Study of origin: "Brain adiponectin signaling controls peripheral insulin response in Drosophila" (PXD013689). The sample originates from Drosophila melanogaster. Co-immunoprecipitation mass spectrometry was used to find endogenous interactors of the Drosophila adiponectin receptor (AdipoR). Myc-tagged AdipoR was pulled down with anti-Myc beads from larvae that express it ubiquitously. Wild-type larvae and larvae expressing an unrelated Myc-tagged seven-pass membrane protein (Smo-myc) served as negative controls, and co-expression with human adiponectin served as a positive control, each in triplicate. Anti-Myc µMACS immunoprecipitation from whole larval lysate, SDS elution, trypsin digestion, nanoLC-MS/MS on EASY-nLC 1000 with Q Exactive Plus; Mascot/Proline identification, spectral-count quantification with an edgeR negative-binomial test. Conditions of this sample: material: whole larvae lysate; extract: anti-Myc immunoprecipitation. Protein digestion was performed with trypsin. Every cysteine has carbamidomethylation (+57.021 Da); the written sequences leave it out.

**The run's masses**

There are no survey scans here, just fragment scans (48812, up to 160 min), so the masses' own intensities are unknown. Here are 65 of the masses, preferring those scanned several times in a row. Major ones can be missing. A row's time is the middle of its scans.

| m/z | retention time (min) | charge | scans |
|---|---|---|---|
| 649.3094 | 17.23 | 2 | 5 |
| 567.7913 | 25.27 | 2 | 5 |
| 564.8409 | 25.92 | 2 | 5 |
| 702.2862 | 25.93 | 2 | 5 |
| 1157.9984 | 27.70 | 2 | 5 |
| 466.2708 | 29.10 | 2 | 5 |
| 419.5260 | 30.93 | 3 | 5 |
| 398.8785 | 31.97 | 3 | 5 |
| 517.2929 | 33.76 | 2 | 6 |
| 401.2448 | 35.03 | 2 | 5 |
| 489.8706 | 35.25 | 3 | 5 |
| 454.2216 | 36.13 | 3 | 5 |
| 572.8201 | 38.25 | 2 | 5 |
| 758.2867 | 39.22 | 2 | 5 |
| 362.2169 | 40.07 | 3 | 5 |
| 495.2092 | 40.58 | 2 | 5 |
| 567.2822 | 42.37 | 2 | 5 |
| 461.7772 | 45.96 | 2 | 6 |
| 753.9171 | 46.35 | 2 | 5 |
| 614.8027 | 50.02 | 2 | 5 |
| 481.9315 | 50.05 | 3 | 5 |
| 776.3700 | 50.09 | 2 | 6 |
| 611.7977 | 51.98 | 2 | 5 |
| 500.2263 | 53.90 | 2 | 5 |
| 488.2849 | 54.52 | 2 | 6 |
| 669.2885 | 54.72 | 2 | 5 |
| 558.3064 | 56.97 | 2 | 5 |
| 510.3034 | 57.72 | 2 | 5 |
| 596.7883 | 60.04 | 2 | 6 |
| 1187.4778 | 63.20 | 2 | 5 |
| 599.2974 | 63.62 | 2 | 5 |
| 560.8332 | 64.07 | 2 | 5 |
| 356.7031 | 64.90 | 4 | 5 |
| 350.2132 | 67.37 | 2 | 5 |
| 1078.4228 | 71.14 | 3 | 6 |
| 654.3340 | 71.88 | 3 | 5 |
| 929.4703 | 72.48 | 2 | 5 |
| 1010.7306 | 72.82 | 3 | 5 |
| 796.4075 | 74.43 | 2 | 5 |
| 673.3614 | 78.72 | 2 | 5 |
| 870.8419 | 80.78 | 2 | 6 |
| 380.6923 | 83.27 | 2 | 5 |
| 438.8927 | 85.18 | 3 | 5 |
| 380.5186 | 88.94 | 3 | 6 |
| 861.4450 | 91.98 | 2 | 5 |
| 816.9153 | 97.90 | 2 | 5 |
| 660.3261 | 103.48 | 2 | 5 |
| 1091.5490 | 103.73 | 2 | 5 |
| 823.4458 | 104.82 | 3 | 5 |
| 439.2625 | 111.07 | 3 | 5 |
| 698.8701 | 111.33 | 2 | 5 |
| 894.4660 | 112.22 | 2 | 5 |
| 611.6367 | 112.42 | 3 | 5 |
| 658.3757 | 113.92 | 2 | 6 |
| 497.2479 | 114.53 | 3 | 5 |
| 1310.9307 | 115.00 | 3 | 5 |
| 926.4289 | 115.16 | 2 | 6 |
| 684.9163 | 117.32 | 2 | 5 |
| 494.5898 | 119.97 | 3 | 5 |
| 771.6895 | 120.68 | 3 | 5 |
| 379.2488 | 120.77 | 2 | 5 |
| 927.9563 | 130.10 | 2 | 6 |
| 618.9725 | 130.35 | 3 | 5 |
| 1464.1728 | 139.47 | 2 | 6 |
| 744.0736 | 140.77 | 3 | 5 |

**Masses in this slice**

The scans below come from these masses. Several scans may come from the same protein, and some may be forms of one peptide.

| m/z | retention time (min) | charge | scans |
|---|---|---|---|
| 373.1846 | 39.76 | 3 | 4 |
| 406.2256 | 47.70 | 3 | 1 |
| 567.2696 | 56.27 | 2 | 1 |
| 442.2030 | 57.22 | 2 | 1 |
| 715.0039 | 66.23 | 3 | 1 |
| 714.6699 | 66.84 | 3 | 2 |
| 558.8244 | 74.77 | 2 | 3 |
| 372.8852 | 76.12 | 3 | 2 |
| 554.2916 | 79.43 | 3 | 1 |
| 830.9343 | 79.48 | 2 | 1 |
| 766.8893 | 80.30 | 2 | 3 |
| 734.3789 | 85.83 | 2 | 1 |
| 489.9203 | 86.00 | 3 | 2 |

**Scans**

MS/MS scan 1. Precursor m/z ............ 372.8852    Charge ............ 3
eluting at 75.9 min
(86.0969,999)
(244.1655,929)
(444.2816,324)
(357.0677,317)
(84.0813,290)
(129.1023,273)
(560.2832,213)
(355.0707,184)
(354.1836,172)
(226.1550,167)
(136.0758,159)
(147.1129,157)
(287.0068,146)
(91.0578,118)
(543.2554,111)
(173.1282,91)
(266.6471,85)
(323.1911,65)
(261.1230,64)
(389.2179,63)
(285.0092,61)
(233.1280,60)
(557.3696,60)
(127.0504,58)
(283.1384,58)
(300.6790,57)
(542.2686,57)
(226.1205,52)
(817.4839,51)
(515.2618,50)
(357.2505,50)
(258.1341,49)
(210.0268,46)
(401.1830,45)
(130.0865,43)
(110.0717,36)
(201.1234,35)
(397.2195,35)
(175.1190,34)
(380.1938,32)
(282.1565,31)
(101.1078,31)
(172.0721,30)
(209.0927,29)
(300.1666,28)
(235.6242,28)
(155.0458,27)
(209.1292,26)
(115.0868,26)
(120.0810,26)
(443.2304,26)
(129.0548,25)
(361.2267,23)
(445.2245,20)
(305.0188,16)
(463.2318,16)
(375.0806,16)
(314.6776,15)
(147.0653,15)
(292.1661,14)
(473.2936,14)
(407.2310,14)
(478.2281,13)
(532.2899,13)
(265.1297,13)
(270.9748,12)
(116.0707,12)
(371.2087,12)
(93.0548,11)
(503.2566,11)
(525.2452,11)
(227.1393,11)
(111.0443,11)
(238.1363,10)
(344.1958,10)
Possible identities:
1) GNKPYISLPK: 0.99
From: Small ribosomal subunit protein eS4 (RpS4, P41042)
Interpreted peaks: 84.0813 [immonium K-NH3], 86.0969 [immonium L/I], 101.1078 [immonium K], 129.1023 [y1-H2O], 130.0865 [y1-NH3], 136.0758 [immonium Y], 147.1129 [y1], 155.0458 [b2-NH3], 172.0721 [b2], 173.1282 [int. IS-CO], 201.1234 [int. IS], 226.1550 [y2-H2O], 227.1393 [y2-NH3], 233.1280 [int. PY-CO], 244.1655 [y2], 261.1230 [int. PY], 282.1565 [b3-H2O], 283.1384 [b3-NH3], 300.1666 [b3], 357.2505 [y3], 380.1938 [b4-NH3], 389.2179 [int. KPY], 397.2195 [b4], 444.2816 [y4], 473.2936 [y8++], 532.2899 [a5], 542.2686 [b5-H2O], 543.2554 [b5-NH3], 557.3696 [y5], 560.2832 [b5], 817.4839 [y7]

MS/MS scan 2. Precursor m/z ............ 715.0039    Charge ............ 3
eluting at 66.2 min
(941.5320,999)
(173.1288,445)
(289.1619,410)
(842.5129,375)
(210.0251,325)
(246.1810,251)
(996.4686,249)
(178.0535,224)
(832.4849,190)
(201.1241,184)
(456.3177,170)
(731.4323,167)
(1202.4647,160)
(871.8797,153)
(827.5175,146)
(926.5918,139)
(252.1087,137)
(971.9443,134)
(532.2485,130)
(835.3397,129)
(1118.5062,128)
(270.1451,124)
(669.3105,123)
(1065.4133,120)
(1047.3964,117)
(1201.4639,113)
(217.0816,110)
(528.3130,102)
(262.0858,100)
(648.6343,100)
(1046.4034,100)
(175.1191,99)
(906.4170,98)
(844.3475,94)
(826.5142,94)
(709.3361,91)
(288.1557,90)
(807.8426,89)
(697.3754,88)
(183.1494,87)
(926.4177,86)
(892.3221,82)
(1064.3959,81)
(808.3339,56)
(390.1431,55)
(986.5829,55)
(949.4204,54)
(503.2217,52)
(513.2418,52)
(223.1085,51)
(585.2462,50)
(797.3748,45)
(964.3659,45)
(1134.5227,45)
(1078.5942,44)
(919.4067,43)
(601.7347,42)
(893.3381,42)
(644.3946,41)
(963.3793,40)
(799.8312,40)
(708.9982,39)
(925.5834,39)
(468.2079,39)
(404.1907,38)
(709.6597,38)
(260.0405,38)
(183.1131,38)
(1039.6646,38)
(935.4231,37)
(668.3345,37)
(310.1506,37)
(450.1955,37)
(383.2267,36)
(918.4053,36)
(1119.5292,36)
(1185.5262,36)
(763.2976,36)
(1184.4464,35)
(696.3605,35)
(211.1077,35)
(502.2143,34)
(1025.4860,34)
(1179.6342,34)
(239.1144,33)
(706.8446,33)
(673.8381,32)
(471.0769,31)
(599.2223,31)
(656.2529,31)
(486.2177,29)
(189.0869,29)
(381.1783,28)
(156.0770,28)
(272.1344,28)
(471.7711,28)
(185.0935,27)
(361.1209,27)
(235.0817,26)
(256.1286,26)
Possible identities:
1) SISLKEEDTDVEQHQN(+0.98)NR: 0.98
From: LD30155p (lost, Q9VN21)
Interpreted peaks: 173.1288 [a2], 175.1191 [y1], 183.1131 [b2-H2O], 201.1241 [b2], 270.1451 [b3-H2O], 272.1344 [y2-NH3], 288.1557 [b3], 289.1619 [y2], 383.2267 [b4-H2O], 404.1907 [y3], 502.2143 [int. KEED], 513.2418 [y8++], 532.2485 [y4], 669.3105 [y5], 708.9982 [precursor-H2O+++], 709.3361 [precursor-NH3+++], 797.3748 [y6], 807.8426 [y13++], 871.8797 [y14++], 919.4067 [b16-NH3++], 926.4177 [y7], 971.9443 [y16++], 1025.4860 [y8], 1118.5062 [b10]

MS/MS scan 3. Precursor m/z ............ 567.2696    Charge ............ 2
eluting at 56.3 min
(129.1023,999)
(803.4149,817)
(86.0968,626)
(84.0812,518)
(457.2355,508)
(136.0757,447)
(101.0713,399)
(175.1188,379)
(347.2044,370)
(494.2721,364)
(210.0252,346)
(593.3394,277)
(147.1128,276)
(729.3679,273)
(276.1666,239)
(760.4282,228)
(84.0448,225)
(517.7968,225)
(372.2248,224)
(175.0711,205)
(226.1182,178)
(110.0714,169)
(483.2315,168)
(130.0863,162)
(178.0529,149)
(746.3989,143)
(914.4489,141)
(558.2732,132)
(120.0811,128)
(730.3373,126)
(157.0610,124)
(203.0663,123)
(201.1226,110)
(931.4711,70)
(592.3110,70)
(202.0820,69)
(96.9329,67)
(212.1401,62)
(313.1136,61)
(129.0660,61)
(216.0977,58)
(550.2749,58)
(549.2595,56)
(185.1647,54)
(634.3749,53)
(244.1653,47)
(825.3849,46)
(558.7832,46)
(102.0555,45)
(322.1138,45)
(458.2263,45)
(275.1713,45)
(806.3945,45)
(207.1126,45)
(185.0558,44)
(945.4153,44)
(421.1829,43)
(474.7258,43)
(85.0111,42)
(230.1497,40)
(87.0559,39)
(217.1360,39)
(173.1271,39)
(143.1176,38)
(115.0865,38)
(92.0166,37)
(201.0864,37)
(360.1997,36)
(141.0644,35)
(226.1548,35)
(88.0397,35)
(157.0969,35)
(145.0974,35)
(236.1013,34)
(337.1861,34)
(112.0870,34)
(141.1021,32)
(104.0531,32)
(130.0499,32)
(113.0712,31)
Possible identities:
1) DSQGH(+15.99)VFATR: 0.90
From: Small ribosomal subunit protein eS4 (RpS4, P41042)
Interpreted peaks: 84.0448 [immonium Q-NH3], 88.0397 [a1], 101.0713 [immonium Q], 110.0714 [immonium H], 112.0870 [immonium R-NH3], 120.0811 [immonium F], 175.0711 [a2], 175.1188 [y1], 185.0558 [b2-H2O], 203.0663 [b2], 276.1666 [y2], 313.1136 [b3-H2O], 347.2044 [y3], 457.2355 [y8-H2O++], 494.2721 [y4], 593.3394 [y5], 729.3679 [y6-NH3], 746.3989 [y6], 803.4149 [y7], 914.4489 [y8-NH3], 931.4711 [y8]

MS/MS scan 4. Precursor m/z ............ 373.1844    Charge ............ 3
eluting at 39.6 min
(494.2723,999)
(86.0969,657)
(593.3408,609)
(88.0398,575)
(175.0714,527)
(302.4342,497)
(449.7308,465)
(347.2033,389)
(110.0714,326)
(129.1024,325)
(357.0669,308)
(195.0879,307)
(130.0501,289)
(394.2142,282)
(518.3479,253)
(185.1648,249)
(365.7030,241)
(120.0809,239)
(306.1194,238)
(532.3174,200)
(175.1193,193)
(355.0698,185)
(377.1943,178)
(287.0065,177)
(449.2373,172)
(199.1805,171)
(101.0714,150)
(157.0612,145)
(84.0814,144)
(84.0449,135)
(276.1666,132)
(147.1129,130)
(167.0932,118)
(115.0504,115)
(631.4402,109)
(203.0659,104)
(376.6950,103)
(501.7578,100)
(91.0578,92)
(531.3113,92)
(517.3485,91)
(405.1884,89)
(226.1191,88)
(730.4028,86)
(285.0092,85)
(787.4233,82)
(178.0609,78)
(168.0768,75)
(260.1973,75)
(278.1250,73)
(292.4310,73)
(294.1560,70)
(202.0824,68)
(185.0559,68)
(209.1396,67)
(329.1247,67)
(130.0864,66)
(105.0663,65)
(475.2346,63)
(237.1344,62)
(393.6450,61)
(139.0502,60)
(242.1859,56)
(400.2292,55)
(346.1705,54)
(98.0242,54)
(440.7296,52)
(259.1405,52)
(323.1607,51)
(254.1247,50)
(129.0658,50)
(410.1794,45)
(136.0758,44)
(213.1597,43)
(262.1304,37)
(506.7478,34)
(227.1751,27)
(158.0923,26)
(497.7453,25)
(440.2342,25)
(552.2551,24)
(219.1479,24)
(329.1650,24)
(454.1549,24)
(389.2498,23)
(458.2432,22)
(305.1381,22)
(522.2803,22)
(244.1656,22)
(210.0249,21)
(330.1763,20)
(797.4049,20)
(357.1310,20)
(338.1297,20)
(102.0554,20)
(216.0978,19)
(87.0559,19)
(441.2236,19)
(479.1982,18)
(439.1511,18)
Relative to scan 3, the neutral mass is about 15.99 Da lighter. The peaks in common include that scan's b2, y1, y2, y3, y4 and y5. Moved by the same mass: that scan's y6 to 730.4028, y7 to 787.4233.
Possible identities:
1) DSQGHVFATR: 0.99
From: Small ribosomal subunit protein eS4 (RpS4, P41042)
Interpreted peaks: 84.0449 [immonium Q-NH3], 88.0398 [a1], 101.0714 [immonium Q], 110.0714 [immonium H], 120.0809 [immonium F], 158.0923 [y1-NH3], 167.0932 [int. GH-CO], 175.0714 [a2], 175.1193 [y1], 185.0559 [b2-H2O], 195.0879 [int. GH], 203.0659 [b2], 209.1396 [int. HV-CO], 216.0978 [int. SQ], 237.1344 [int. HV], 259.1405 [y2-NH3], 276.1666 [y2], 294.1560 [int. GHV], 330.1763 [y3-NH3], 347.2033 [y3], 365.7030 [y6++], 394.2142 [y7++], 410.1794 [int. SQGH], 441.2236 [int. GHVF], 449.2373 [y8-H2O++], 449.7308 [y8-NH3++], 458.2432 [y8++], 494.2723 [y4], 501.7578 [y9++], 593.3408 [y5], 730.4028 [y6], 787.4233 [y7]

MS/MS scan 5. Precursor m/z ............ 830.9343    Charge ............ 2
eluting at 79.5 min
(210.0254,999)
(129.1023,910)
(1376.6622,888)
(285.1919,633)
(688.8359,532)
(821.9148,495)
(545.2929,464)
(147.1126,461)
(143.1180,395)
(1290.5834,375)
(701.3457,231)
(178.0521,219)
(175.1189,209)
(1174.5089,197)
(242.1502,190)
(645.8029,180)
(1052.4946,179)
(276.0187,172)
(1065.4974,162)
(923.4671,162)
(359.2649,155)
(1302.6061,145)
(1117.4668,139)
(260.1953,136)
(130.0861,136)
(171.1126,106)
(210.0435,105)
Possible identities:
1) KGVPSTQDDMDKVLK: 0.90
From: LD30155p (lost, Q9VN21)
Interpreted peaks: 129.1023 [y1-H2O], 130.0861 [y1-NH3], 147.1126 [y1], 260.1953 [y2], 285.1919 [b3], 359.2649 [y3], 688.8359 [y12++], 701.3457 [b13++], 821.9148 [precursor-H2O++], 1174.5089 [b11], 1302.6061 [b12], 1376.6622 [y12]

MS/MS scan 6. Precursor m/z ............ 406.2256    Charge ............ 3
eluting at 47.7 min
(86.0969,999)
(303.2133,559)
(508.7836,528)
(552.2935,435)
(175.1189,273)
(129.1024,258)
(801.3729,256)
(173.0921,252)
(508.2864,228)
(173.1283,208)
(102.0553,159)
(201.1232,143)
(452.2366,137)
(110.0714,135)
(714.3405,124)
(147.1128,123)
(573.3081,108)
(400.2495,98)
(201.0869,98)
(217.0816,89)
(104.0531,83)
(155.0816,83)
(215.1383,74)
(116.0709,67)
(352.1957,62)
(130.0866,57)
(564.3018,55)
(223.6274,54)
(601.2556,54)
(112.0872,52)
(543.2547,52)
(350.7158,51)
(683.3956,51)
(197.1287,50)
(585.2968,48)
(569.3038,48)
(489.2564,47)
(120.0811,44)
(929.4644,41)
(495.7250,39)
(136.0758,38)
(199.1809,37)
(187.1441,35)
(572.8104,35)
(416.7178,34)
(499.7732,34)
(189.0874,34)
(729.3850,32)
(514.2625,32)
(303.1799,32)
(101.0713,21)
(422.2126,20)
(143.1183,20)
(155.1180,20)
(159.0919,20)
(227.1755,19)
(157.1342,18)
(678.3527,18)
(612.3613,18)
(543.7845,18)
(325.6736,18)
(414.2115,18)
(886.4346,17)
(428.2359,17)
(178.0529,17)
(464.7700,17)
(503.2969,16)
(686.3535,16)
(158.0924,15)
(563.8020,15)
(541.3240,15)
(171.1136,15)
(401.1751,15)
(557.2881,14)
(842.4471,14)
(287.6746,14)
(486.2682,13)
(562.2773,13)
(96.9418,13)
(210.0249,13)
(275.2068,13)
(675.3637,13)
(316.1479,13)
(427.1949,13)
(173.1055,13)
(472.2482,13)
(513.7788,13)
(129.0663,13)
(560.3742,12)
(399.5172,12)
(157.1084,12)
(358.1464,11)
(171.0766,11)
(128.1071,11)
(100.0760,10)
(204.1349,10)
Possible identities:
1) LSIAEERDKR: 0.99
From: Small ribosomal subunit protein eS4 (RpS4, P41042)
Interpreted peaks: 86.0969 [immonium L/I], 102.0553 [immonium E], 112.0872 [immonium R-NH3], 157.1084 [y1-H2O], 158.0924 [y1-NH3], 173.0921 [int. AE-CO], 173.1283 [a2], 175.1189 [y1], 201.0869 [int. AE], 201.1232 [b2], 287.6746 [y4++], 303.2133 [y2], 352.1957 [y5++], 401.1751 [int. ERD], 416.7178 [y6++], 452.2366 [y7++], 499.7732 [y8-H2O++], 543.7845 [y9-NH3++], 552.2935 [y9++], 686.3535 [y5-NH3], 886.4346 [y7-NH3]

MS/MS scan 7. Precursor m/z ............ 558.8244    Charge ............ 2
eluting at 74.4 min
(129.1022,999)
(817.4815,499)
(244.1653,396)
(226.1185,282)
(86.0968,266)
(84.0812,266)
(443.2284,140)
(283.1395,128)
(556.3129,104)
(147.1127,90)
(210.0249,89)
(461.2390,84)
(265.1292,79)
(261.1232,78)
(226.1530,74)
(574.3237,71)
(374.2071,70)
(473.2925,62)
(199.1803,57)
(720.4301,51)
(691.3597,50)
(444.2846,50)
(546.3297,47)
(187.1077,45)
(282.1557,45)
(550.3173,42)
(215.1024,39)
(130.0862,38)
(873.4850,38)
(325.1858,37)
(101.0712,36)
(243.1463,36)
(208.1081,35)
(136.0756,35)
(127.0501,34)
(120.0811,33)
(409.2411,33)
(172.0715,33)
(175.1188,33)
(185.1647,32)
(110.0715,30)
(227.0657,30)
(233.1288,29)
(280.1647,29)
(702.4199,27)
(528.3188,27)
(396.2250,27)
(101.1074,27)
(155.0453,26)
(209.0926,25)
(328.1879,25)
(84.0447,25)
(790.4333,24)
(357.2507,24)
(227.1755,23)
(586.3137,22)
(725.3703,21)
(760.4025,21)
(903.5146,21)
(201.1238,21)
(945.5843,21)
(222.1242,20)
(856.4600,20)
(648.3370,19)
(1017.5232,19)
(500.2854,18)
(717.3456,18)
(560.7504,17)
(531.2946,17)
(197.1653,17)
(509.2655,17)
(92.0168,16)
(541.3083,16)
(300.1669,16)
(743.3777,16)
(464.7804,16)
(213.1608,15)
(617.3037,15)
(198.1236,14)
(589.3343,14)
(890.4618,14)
Same neutral mass as scan 1, in a different charge state. Recurring here: that scan's b2, b3, y1, y2, y3, y4, y7 and y8++.
Possible identities:
1) GNKPYISLPK: 0.99
From: Small ribosomal subunit protein eS4 (RpS4, P41042)
Interpreted peaks: 84.0812 [immonium K-NH3], 86.0968 [immonium L/I], 101.1074 [immonium K], 129.1022 [y1-H2O], 130.0862 [y1-NH3], 136.0756 [immonium Y], 147.1127 [y1], 155.0453 [b2-NH3], 172.0715 [b2], 226.1530 [y2-H2O], 244.1653 [y2], 282.1557 [b3-H2O], 283.1395 [b3-NH3], 300.1669 [b3], 357.2507 [y3], 374.2071 [int. PYI], 409.2411 [y7++], 444.2846 [y4], 461.2390 [int. PYIS], 464.7804 [y8-NH3++], 473.2925 [y8++], 550.3173 [precursor-NH3++], 574.3237 [int. PYISL], 702.4199 [y6-H2O], 720.4301 [y6], 743.3777 [b7-NH3], 760.4025 [b7], 817.4815 [y7], 856.4600 [b8-NH3], 873.4850 [b8], 945.5843 [y8]

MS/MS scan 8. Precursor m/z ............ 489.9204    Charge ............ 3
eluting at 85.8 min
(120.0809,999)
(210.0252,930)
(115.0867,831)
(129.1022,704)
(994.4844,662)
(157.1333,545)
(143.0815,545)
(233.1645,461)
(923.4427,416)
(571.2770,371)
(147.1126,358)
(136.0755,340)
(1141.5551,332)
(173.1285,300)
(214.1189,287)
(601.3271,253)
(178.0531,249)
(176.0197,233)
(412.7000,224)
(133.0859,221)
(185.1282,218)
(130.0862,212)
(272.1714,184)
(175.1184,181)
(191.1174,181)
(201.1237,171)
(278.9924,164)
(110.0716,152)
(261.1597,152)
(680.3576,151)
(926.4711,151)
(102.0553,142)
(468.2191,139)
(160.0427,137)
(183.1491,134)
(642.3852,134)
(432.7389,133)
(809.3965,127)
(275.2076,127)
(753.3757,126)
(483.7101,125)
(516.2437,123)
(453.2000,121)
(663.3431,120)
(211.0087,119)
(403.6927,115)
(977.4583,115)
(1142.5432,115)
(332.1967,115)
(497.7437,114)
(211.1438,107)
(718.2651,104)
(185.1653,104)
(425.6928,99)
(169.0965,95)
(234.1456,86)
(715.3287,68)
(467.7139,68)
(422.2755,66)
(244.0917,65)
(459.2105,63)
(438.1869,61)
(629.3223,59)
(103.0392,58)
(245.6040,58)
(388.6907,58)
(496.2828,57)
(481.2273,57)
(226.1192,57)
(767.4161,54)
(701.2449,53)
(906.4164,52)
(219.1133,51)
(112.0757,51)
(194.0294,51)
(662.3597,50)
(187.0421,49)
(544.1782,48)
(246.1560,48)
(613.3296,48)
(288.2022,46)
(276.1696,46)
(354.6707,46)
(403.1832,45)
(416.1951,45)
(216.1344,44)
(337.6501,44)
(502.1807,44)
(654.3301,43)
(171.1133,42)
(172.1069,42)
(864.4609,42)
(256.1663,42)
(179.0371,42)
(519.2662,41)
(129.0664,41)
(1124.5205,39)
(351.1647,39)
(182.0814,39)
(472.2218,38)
Possible identities:
1) AAALFANEEEFKK: 0.99
From: LD30155p (lost, Q9VN21)
Interpreted peaks: 102.0553 [immonium E], 115.0867 [a2], 120.0809 [immonium F], 129.1022 [y1-H2O], 130.0862 [y1-NH3], 143.0815 [b2], 147.1126 [y1], 214.1189 [b3], 256.1663 [int. AAL], 275.2076 [y2], 332.1967 [int. ALF], 422.2755 [y3], 497.7437 [y8++], 502.1807 [int. NEEE], 571.2770 [y9++], 654.3301 [y11-H2O++], 662.3597 [y5-H2O], 663.3431 [y11++], 680.3576 [y5], 809.3965 [y6], 906.4164 [y7-NH3], 923.4427 [y7], 977.4583 [y8-NH3], 994.4844 [y8], 1124.5205 [y9-NH3], 1141.5551 [y9]

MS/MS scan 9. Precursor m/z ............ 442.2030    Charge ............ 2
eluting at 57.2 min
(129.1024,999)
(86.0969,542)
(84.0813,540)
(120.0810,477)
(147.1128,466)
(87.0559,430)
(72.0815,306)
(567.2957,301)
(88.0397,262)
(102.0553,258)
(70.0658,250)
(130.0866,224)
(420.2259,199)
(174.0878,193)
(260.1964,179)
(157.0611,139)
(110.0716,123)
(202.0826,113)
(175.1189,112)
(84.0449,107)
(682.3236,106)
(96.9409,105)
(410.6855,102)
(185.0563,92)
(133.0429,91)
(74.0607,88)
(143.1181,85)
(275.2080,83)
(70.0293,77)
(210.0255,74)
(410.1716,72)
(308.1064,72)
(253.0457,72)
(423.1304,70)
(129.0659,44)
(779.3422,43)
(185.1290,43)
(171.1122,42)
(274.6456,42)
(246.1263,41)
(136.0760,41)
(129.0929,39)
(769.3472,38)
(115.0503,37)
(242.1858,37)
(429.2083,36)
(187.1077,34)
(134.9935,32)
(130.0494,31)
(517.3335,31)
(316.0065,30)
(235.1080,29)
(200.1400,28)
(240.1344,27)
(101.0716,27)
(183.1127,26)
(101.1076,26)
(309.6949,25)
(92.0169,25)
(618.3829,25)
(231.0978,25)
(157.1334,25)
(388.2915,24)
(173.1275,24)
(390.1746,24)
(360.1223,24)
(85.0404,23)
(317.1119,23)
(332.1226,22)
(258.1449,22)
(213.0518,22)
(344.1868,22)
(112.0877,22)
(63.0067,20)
Possible identities:
1) NSDFCIK: 0.99
From: LD30155p (lost, Q9VN21)
Interpreted peaks: 84.0813 [immonium K-NH3], 86.0969 [immonium L/I], 87.0559 [a1], 88.0397 [immonium D], 101.1076 [immonium K], 120.0810 [immonium F], 129.1024 [y1-H2O], 130.0866 [y1-NH3], 133.0429 [immonium C(cam)], 147.1128 [y1], 174.0878 [a2], 185.0563 [b2-NH3], 202.0826 [b2], 242.1858 [y2-H2O], 260.1964 [y2], 317.1119 [b3], 420.2259 [y3], 423.1304 [int. DFC], 567.2957 [y4], 682.3236 [y5], 769.3472 [y6]

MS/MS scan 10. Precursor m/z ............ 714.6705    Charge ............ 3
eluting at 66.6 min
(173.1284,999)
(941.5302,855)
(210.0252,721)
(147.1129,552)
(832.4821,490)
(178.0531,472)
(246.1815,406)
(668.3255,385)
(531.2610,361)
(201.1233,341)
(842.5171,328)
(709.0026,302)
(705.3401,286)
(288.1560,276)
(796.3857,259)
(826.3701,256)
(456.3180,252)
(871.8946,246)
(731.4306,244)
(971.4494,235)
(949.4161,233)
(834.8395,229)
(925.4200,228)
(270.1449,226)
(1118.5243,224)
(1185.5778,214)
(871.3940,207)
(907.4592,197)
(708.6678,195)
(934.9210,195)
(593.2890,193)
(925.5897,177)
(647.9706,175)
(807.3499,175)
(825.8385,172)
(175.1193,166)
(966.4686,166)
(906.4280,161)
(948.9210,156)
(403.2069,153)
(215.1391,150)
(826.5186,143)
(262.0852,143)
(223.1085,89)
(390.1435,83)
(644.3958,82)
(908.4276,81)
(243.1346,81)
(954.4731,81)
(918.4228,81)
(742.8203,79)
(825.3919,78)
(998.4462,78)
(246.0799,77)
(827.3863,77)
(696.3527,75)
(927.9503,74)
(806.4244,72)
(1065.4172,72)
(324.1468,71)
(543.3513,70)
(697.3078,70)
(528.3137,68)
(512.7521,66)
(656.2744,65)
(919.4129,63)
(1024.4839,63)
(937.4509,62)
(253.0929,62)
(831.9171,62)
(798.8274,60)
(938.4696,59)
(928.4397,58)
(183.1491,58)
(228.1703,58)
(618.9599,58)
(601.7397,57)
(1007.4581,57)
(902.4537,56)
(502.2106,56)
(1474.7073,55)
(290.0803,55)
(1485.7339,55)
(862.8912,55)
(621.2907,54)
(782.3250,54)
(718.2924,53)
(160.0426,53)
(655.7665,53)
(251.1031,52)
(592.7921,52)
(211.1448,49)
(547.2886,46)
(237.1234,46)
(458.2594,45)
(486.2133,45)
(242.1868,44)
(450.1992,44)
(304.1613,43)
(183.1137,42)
Against scan 2, the neutral mass is about 1.00 Da lighter. Shared peaks include scan 2's b2, b3, b10 and y1. Moved by the same mass: scan 2's y4 to 531.2610, y5 to 668.3255, y6 to 796.3857, y7 to 925.4200, y8 to 1024.4839.
Possible identities:
1) SISLKEEDTDVEQHQNNR: 0.99
From: LD30155p (lost, Q9VN21)
Interpreted peaks: 173.1284 [a2], 175.1193 [y1], 183.1137 [b2-H2O], 201.1233 [b2], 270.1449 [b3-H2O], 288.1560 [b3], 403.2069 [y3], 458.2594 [int. SLKE], 512.7521 [y8++], 531.2610 [y4], 618.9599 [y15+++], 647.9706 [y16+++], 668.3255 [y5], 708.6678 [precursor-H2O+++], 709.0026 [precursor-NH3+++], 742.8203 [y12++], 796.3857 [y6], 798.8274 [y13-NH3++], 807.3499 [y13++], 862.8912 [y14-NH3++], 871.3940 [y14++], 871.8946 [y14++ isotope], 902.4537 [b8], 918.4228 [b16-H2O++], 919.4129 [y15-NH3++], 925.4200 [y7], 927.9503 [y15++], 971.4494 [y16++], 1007.4581 [y8-NH3], 1024.4839 [y8], 1118.5243 [b10], 1474.7073 [b13]

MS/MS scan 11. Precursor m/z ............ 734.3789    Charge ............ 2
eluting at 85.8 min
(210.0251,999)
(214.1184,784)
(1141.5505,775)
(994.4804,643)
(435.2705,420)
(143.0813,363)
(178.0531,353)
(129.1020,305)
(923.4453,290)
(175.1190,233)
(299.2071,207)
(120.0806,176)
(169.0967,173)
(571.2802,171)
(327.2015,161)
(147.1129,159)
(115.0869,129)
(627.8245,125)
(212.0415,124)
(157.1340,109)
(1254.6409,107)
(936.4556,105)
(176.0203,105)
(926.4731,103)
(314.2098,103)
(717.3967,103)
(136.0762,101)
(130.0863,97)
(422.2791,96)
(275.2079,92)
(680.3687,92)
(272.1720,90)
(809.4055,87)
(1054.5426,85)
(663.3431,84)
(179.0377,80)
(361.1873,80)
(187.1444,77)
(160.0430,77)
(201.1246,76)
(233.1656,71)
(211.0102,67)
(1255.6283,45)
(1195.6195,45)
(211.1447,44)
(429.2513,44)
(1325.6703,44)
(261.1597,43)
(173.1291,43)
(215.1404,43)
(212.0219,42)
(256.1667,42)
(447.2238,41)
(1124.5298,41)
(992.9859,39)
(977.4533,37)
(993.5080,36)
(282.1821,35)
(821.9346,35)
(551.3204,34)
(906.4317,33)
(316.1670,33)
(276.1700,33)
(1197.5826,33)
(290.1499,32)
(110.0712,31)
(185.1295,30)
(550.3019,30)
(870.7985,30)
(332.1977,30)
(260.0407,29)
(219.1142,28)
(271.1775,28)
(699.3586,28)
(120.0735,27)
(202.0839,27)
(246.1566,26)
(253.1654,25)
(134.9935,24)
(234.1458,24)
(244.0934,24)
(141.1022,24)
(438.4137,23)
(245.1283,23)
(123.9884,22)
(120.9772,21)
Same neutral mass as scan 8, at another charge and at about the same time. Recurring here: that scan's y3, y5, y6, y7, y8, y9, y9++ and y11++.
Possible identities:
1) AAALFANEEEFKK: 0.99
From: LD30155p (lost, Q9VN21)
Interpreted peaks: 115.0869 [a2], 120.0806 [immonium F], 129.1020 [y1-H2O], 130.0863 [y1-NH3], 143.0813 [b2], 147.1129 [y1], 157.1340 [int. AL-CO], 185.1295 [int. AL], 214.1184 [b3], 219.1142 [int. FA], 233.1656 [int. LF-CO], 244.0934 [int. NE], 256.1667 [int. AAL], 261.1597 [int. LF], 275.2079 [y2], 276.1700 [int. FK], 299.2071 [a4], 327.2015 [b4], 332.1977 [int. ALF], 422.2791 [y3], 551.3204 [y4], 571.2802 [y9++], 627.8245 [y10++], 663.3431 [y11++], 680.3687 [y5], 809.4055 [y6], 906.4317 [y7-NH3], 923.4453 [y7], 977.4533 [y8-NH3], 994.4804 [y8], 1124.5298 [y9-NH3], 1141.5505 [y9], 1254.6409 [y10], 1325.6703 [y11]

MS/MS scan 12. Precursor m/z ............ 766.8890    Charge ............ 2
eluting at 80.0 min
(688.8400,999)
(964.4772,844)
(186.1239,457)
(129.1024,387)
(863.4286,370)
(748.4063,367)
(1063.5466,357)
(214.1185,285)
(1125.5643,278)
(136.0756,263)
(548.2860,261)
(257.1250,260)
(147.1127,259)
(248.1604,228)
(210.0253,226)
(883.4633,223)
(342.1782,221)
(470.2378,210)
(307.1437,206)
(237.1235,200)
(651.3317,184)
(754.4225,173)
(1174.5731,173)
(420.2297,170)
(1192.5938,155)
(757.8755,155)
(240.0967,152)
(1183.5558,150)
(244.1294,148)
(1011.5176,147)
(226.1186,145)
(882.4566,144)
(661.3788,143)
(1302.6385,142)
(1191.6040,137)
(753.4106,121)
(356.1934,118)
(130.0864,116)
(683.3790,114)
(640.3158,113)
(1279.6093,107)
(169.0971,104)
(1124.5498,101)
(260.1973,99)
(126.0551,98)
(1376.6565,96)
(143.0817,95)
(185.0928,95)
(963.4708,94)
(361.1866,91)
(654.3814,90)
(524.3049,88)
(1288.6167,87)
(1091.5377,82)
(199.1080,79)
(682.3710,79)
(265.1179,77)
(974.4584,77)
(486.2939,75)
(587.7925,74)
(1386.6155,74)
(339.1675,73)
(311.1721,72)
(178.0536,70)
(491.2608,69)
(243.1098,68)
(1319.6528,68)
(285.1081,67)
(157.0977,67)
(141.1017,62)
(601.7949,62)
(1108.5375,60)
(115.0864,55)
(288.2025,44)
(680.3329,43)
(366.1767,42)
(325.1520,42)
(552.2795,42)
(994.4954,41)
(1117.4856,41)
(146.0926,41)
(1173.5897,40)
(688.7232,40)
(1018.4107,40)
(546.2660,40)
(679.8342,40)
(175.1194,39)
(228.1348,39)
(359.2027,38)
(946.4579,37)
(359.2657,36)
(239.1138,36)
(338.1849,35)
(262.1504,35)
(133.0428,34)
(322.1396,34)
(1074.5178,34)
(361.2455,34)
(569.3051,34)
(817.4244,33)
Relative to scan 5, this peptide measures about 128.09 Da lighter. The peaks in common include that scan's y1, y2, y3, y12 and y12++. Shifted by that mass: scan 5's b3 to 157.0977 (b2 here).
Possible identities:
1) GVPSTQDDMDKVLK: 0.90
From: LD30155p (lost, Q9VN21)
Interpreted peaks: 129.1024 [a2], 130.0864 [y1-NH3], 147.1127 [y1], 157.0977 [b2], 260.1973 [y2], 359.2657 [y3], 546.2660 [y9++], 552.2795 [b6-H2O], 587.7925 [y10-H2O++], 640.3158 [y11++], 679.8342 [y12-H2O++], 680.3329 [y12-NH3++], 688.8400 [y12++], 757.8755 [precursor-H2O++], 946.4579 [y8-NH3], 963.4708 [y8], 1074.5178 [y9-NH3], 1091.5377 [y9], 1174.5731 [y10-H2O], 1192.5938 [y10], 1279.6093 [y11], 1376.6565 [y12]

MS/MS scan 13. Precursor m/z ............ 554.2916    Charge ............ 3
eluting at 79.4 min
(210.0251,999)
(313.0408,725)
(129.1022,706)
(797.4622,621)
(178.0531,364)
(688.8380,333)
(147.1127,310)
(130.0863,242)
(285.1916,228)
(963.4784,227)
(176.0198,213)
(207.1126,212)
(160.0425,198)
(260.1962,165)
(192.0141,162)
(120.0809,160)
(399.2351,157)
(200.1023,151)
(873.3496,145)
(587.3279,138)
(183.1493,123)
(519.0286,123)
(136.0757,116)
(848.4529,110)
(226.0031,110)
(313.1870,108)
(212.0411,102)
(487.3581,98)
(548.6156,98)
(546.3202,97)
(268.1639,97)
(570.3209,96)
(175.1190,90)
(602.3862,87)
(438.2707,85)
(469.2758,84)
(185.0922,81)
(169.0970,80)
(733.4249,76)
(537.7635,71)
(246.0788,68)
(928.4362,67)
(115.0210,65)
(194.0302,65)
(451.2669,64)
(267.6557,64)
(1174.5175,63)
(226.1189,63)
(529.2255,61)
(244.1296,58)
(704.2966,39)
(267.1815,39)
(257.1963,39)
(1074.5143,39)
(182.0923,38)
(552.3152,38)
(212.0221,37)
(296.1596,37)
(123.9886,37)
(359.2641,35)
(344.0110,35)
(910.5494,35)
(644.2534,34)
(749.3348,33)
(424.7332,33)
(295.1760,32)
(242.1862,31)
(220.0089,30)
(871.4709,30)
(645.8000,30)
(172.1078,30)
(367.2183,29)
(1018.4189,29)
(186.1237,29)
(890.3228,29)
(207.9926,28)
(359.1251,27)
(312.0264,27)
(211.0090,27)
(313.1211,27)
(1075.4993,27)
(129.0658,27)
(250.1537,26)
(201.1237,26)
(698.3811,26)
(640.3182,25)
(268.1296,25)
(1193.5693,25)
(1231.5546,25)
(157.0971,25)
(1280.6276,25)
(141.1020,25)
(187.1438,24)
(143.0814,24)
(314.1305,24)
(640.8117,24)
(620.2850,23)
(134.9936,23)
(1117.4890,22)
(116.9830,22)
Same neutral mass as scan 5, in a different charge state and at about the same time. Shared peaks include that scan's b3, y1, y2, y3 and y12++.
Possible identities:
1) KGVPSTQDDMDKVLK: 0.99
From: LD30155p (lost, Q9VN21)
Interpreted peaks: 129.1022 [y1-H2O], 130.0863 [y1-NH3], 147.1127 [y1], 169.0970 [b2-NH3], 186.1237 [b2], 242.1862 [y2-H2O], 257.1963 [a3], 260.1962 [y2], 267.1815 [b3-H2O], 268.1639 [b3-NH3], 285.1916 [b3], 359.2641 [y3], 367.2183 [y6++], 424.7332 [y7++], 451.2669 [b5-H2O], 469.2758 [b5], 487.3581 [y4], 529.2255 [int. PSTQD], 537.7635 [y9-NH3++], 548.6156 [precursor-NH3+++], 552.3152 [b6-H2O], 570.3209 [b6], 602.3862 [y5], 640.3182 [y11++], 644.2534 [int. PSTQDD], 688.8380 [y12++], 698.3811 [b7], 733.4249 [y6], 848.4529 [y7], 928.4362 [b9], 963.4784 [y8], 1074.5143 [y9-NH3]

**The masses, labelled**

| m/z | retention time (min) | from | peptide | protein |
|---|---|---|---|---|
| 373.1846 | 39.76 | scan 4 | DSQGHVFATR | RpS4 |
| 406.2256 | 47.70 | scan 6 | LSIAEERDKR | RpS4 |
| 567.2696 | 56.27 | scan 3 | DSQGH(+15.99)VFATR | RpS4 |
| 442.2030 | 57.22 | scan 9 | NSDFCIK | lost |
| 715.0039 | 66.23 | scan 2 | SISLKEEDTDVEQHQN(+0.98)NR | lost |
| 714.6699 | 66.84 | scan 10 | SISLKEEDTDVEQHQNNR | lost |
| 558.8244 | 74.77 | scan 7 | GNKPYISLPK | RpS4 |
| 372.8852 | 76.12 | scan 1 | GNKPYISLPK | RpS4 |
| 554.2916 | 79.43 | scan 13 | KGVPSTQDDMDKVLK | lost |
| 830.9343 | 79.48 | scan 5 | KGVPSTQDDMDKVLK | lost |
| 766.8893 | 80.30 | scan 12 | GVPSTQDDMDKVLK | lost |
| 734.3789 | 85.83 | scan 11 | AAALFANEEEFKK | lost |
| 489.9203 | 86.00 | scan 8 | AAALFANEEEFKK | lost |

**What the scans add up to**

- Scans 1, 3, 4, 6 and 7: 3 peptides of Small ribosomal subunit protein eS4 (RpS4, P41042). These scans cover residues 212-221, 231-240 and 246-255 of its 261 residues.
- Scans 2, 5, 8, 9, 10, 11, 12 and 13: 5 peptides of LD30155p (lost, Q9VN21). These scans cover residues 70-82, 277-294, 380-386 and 430-444 of its 545 residues.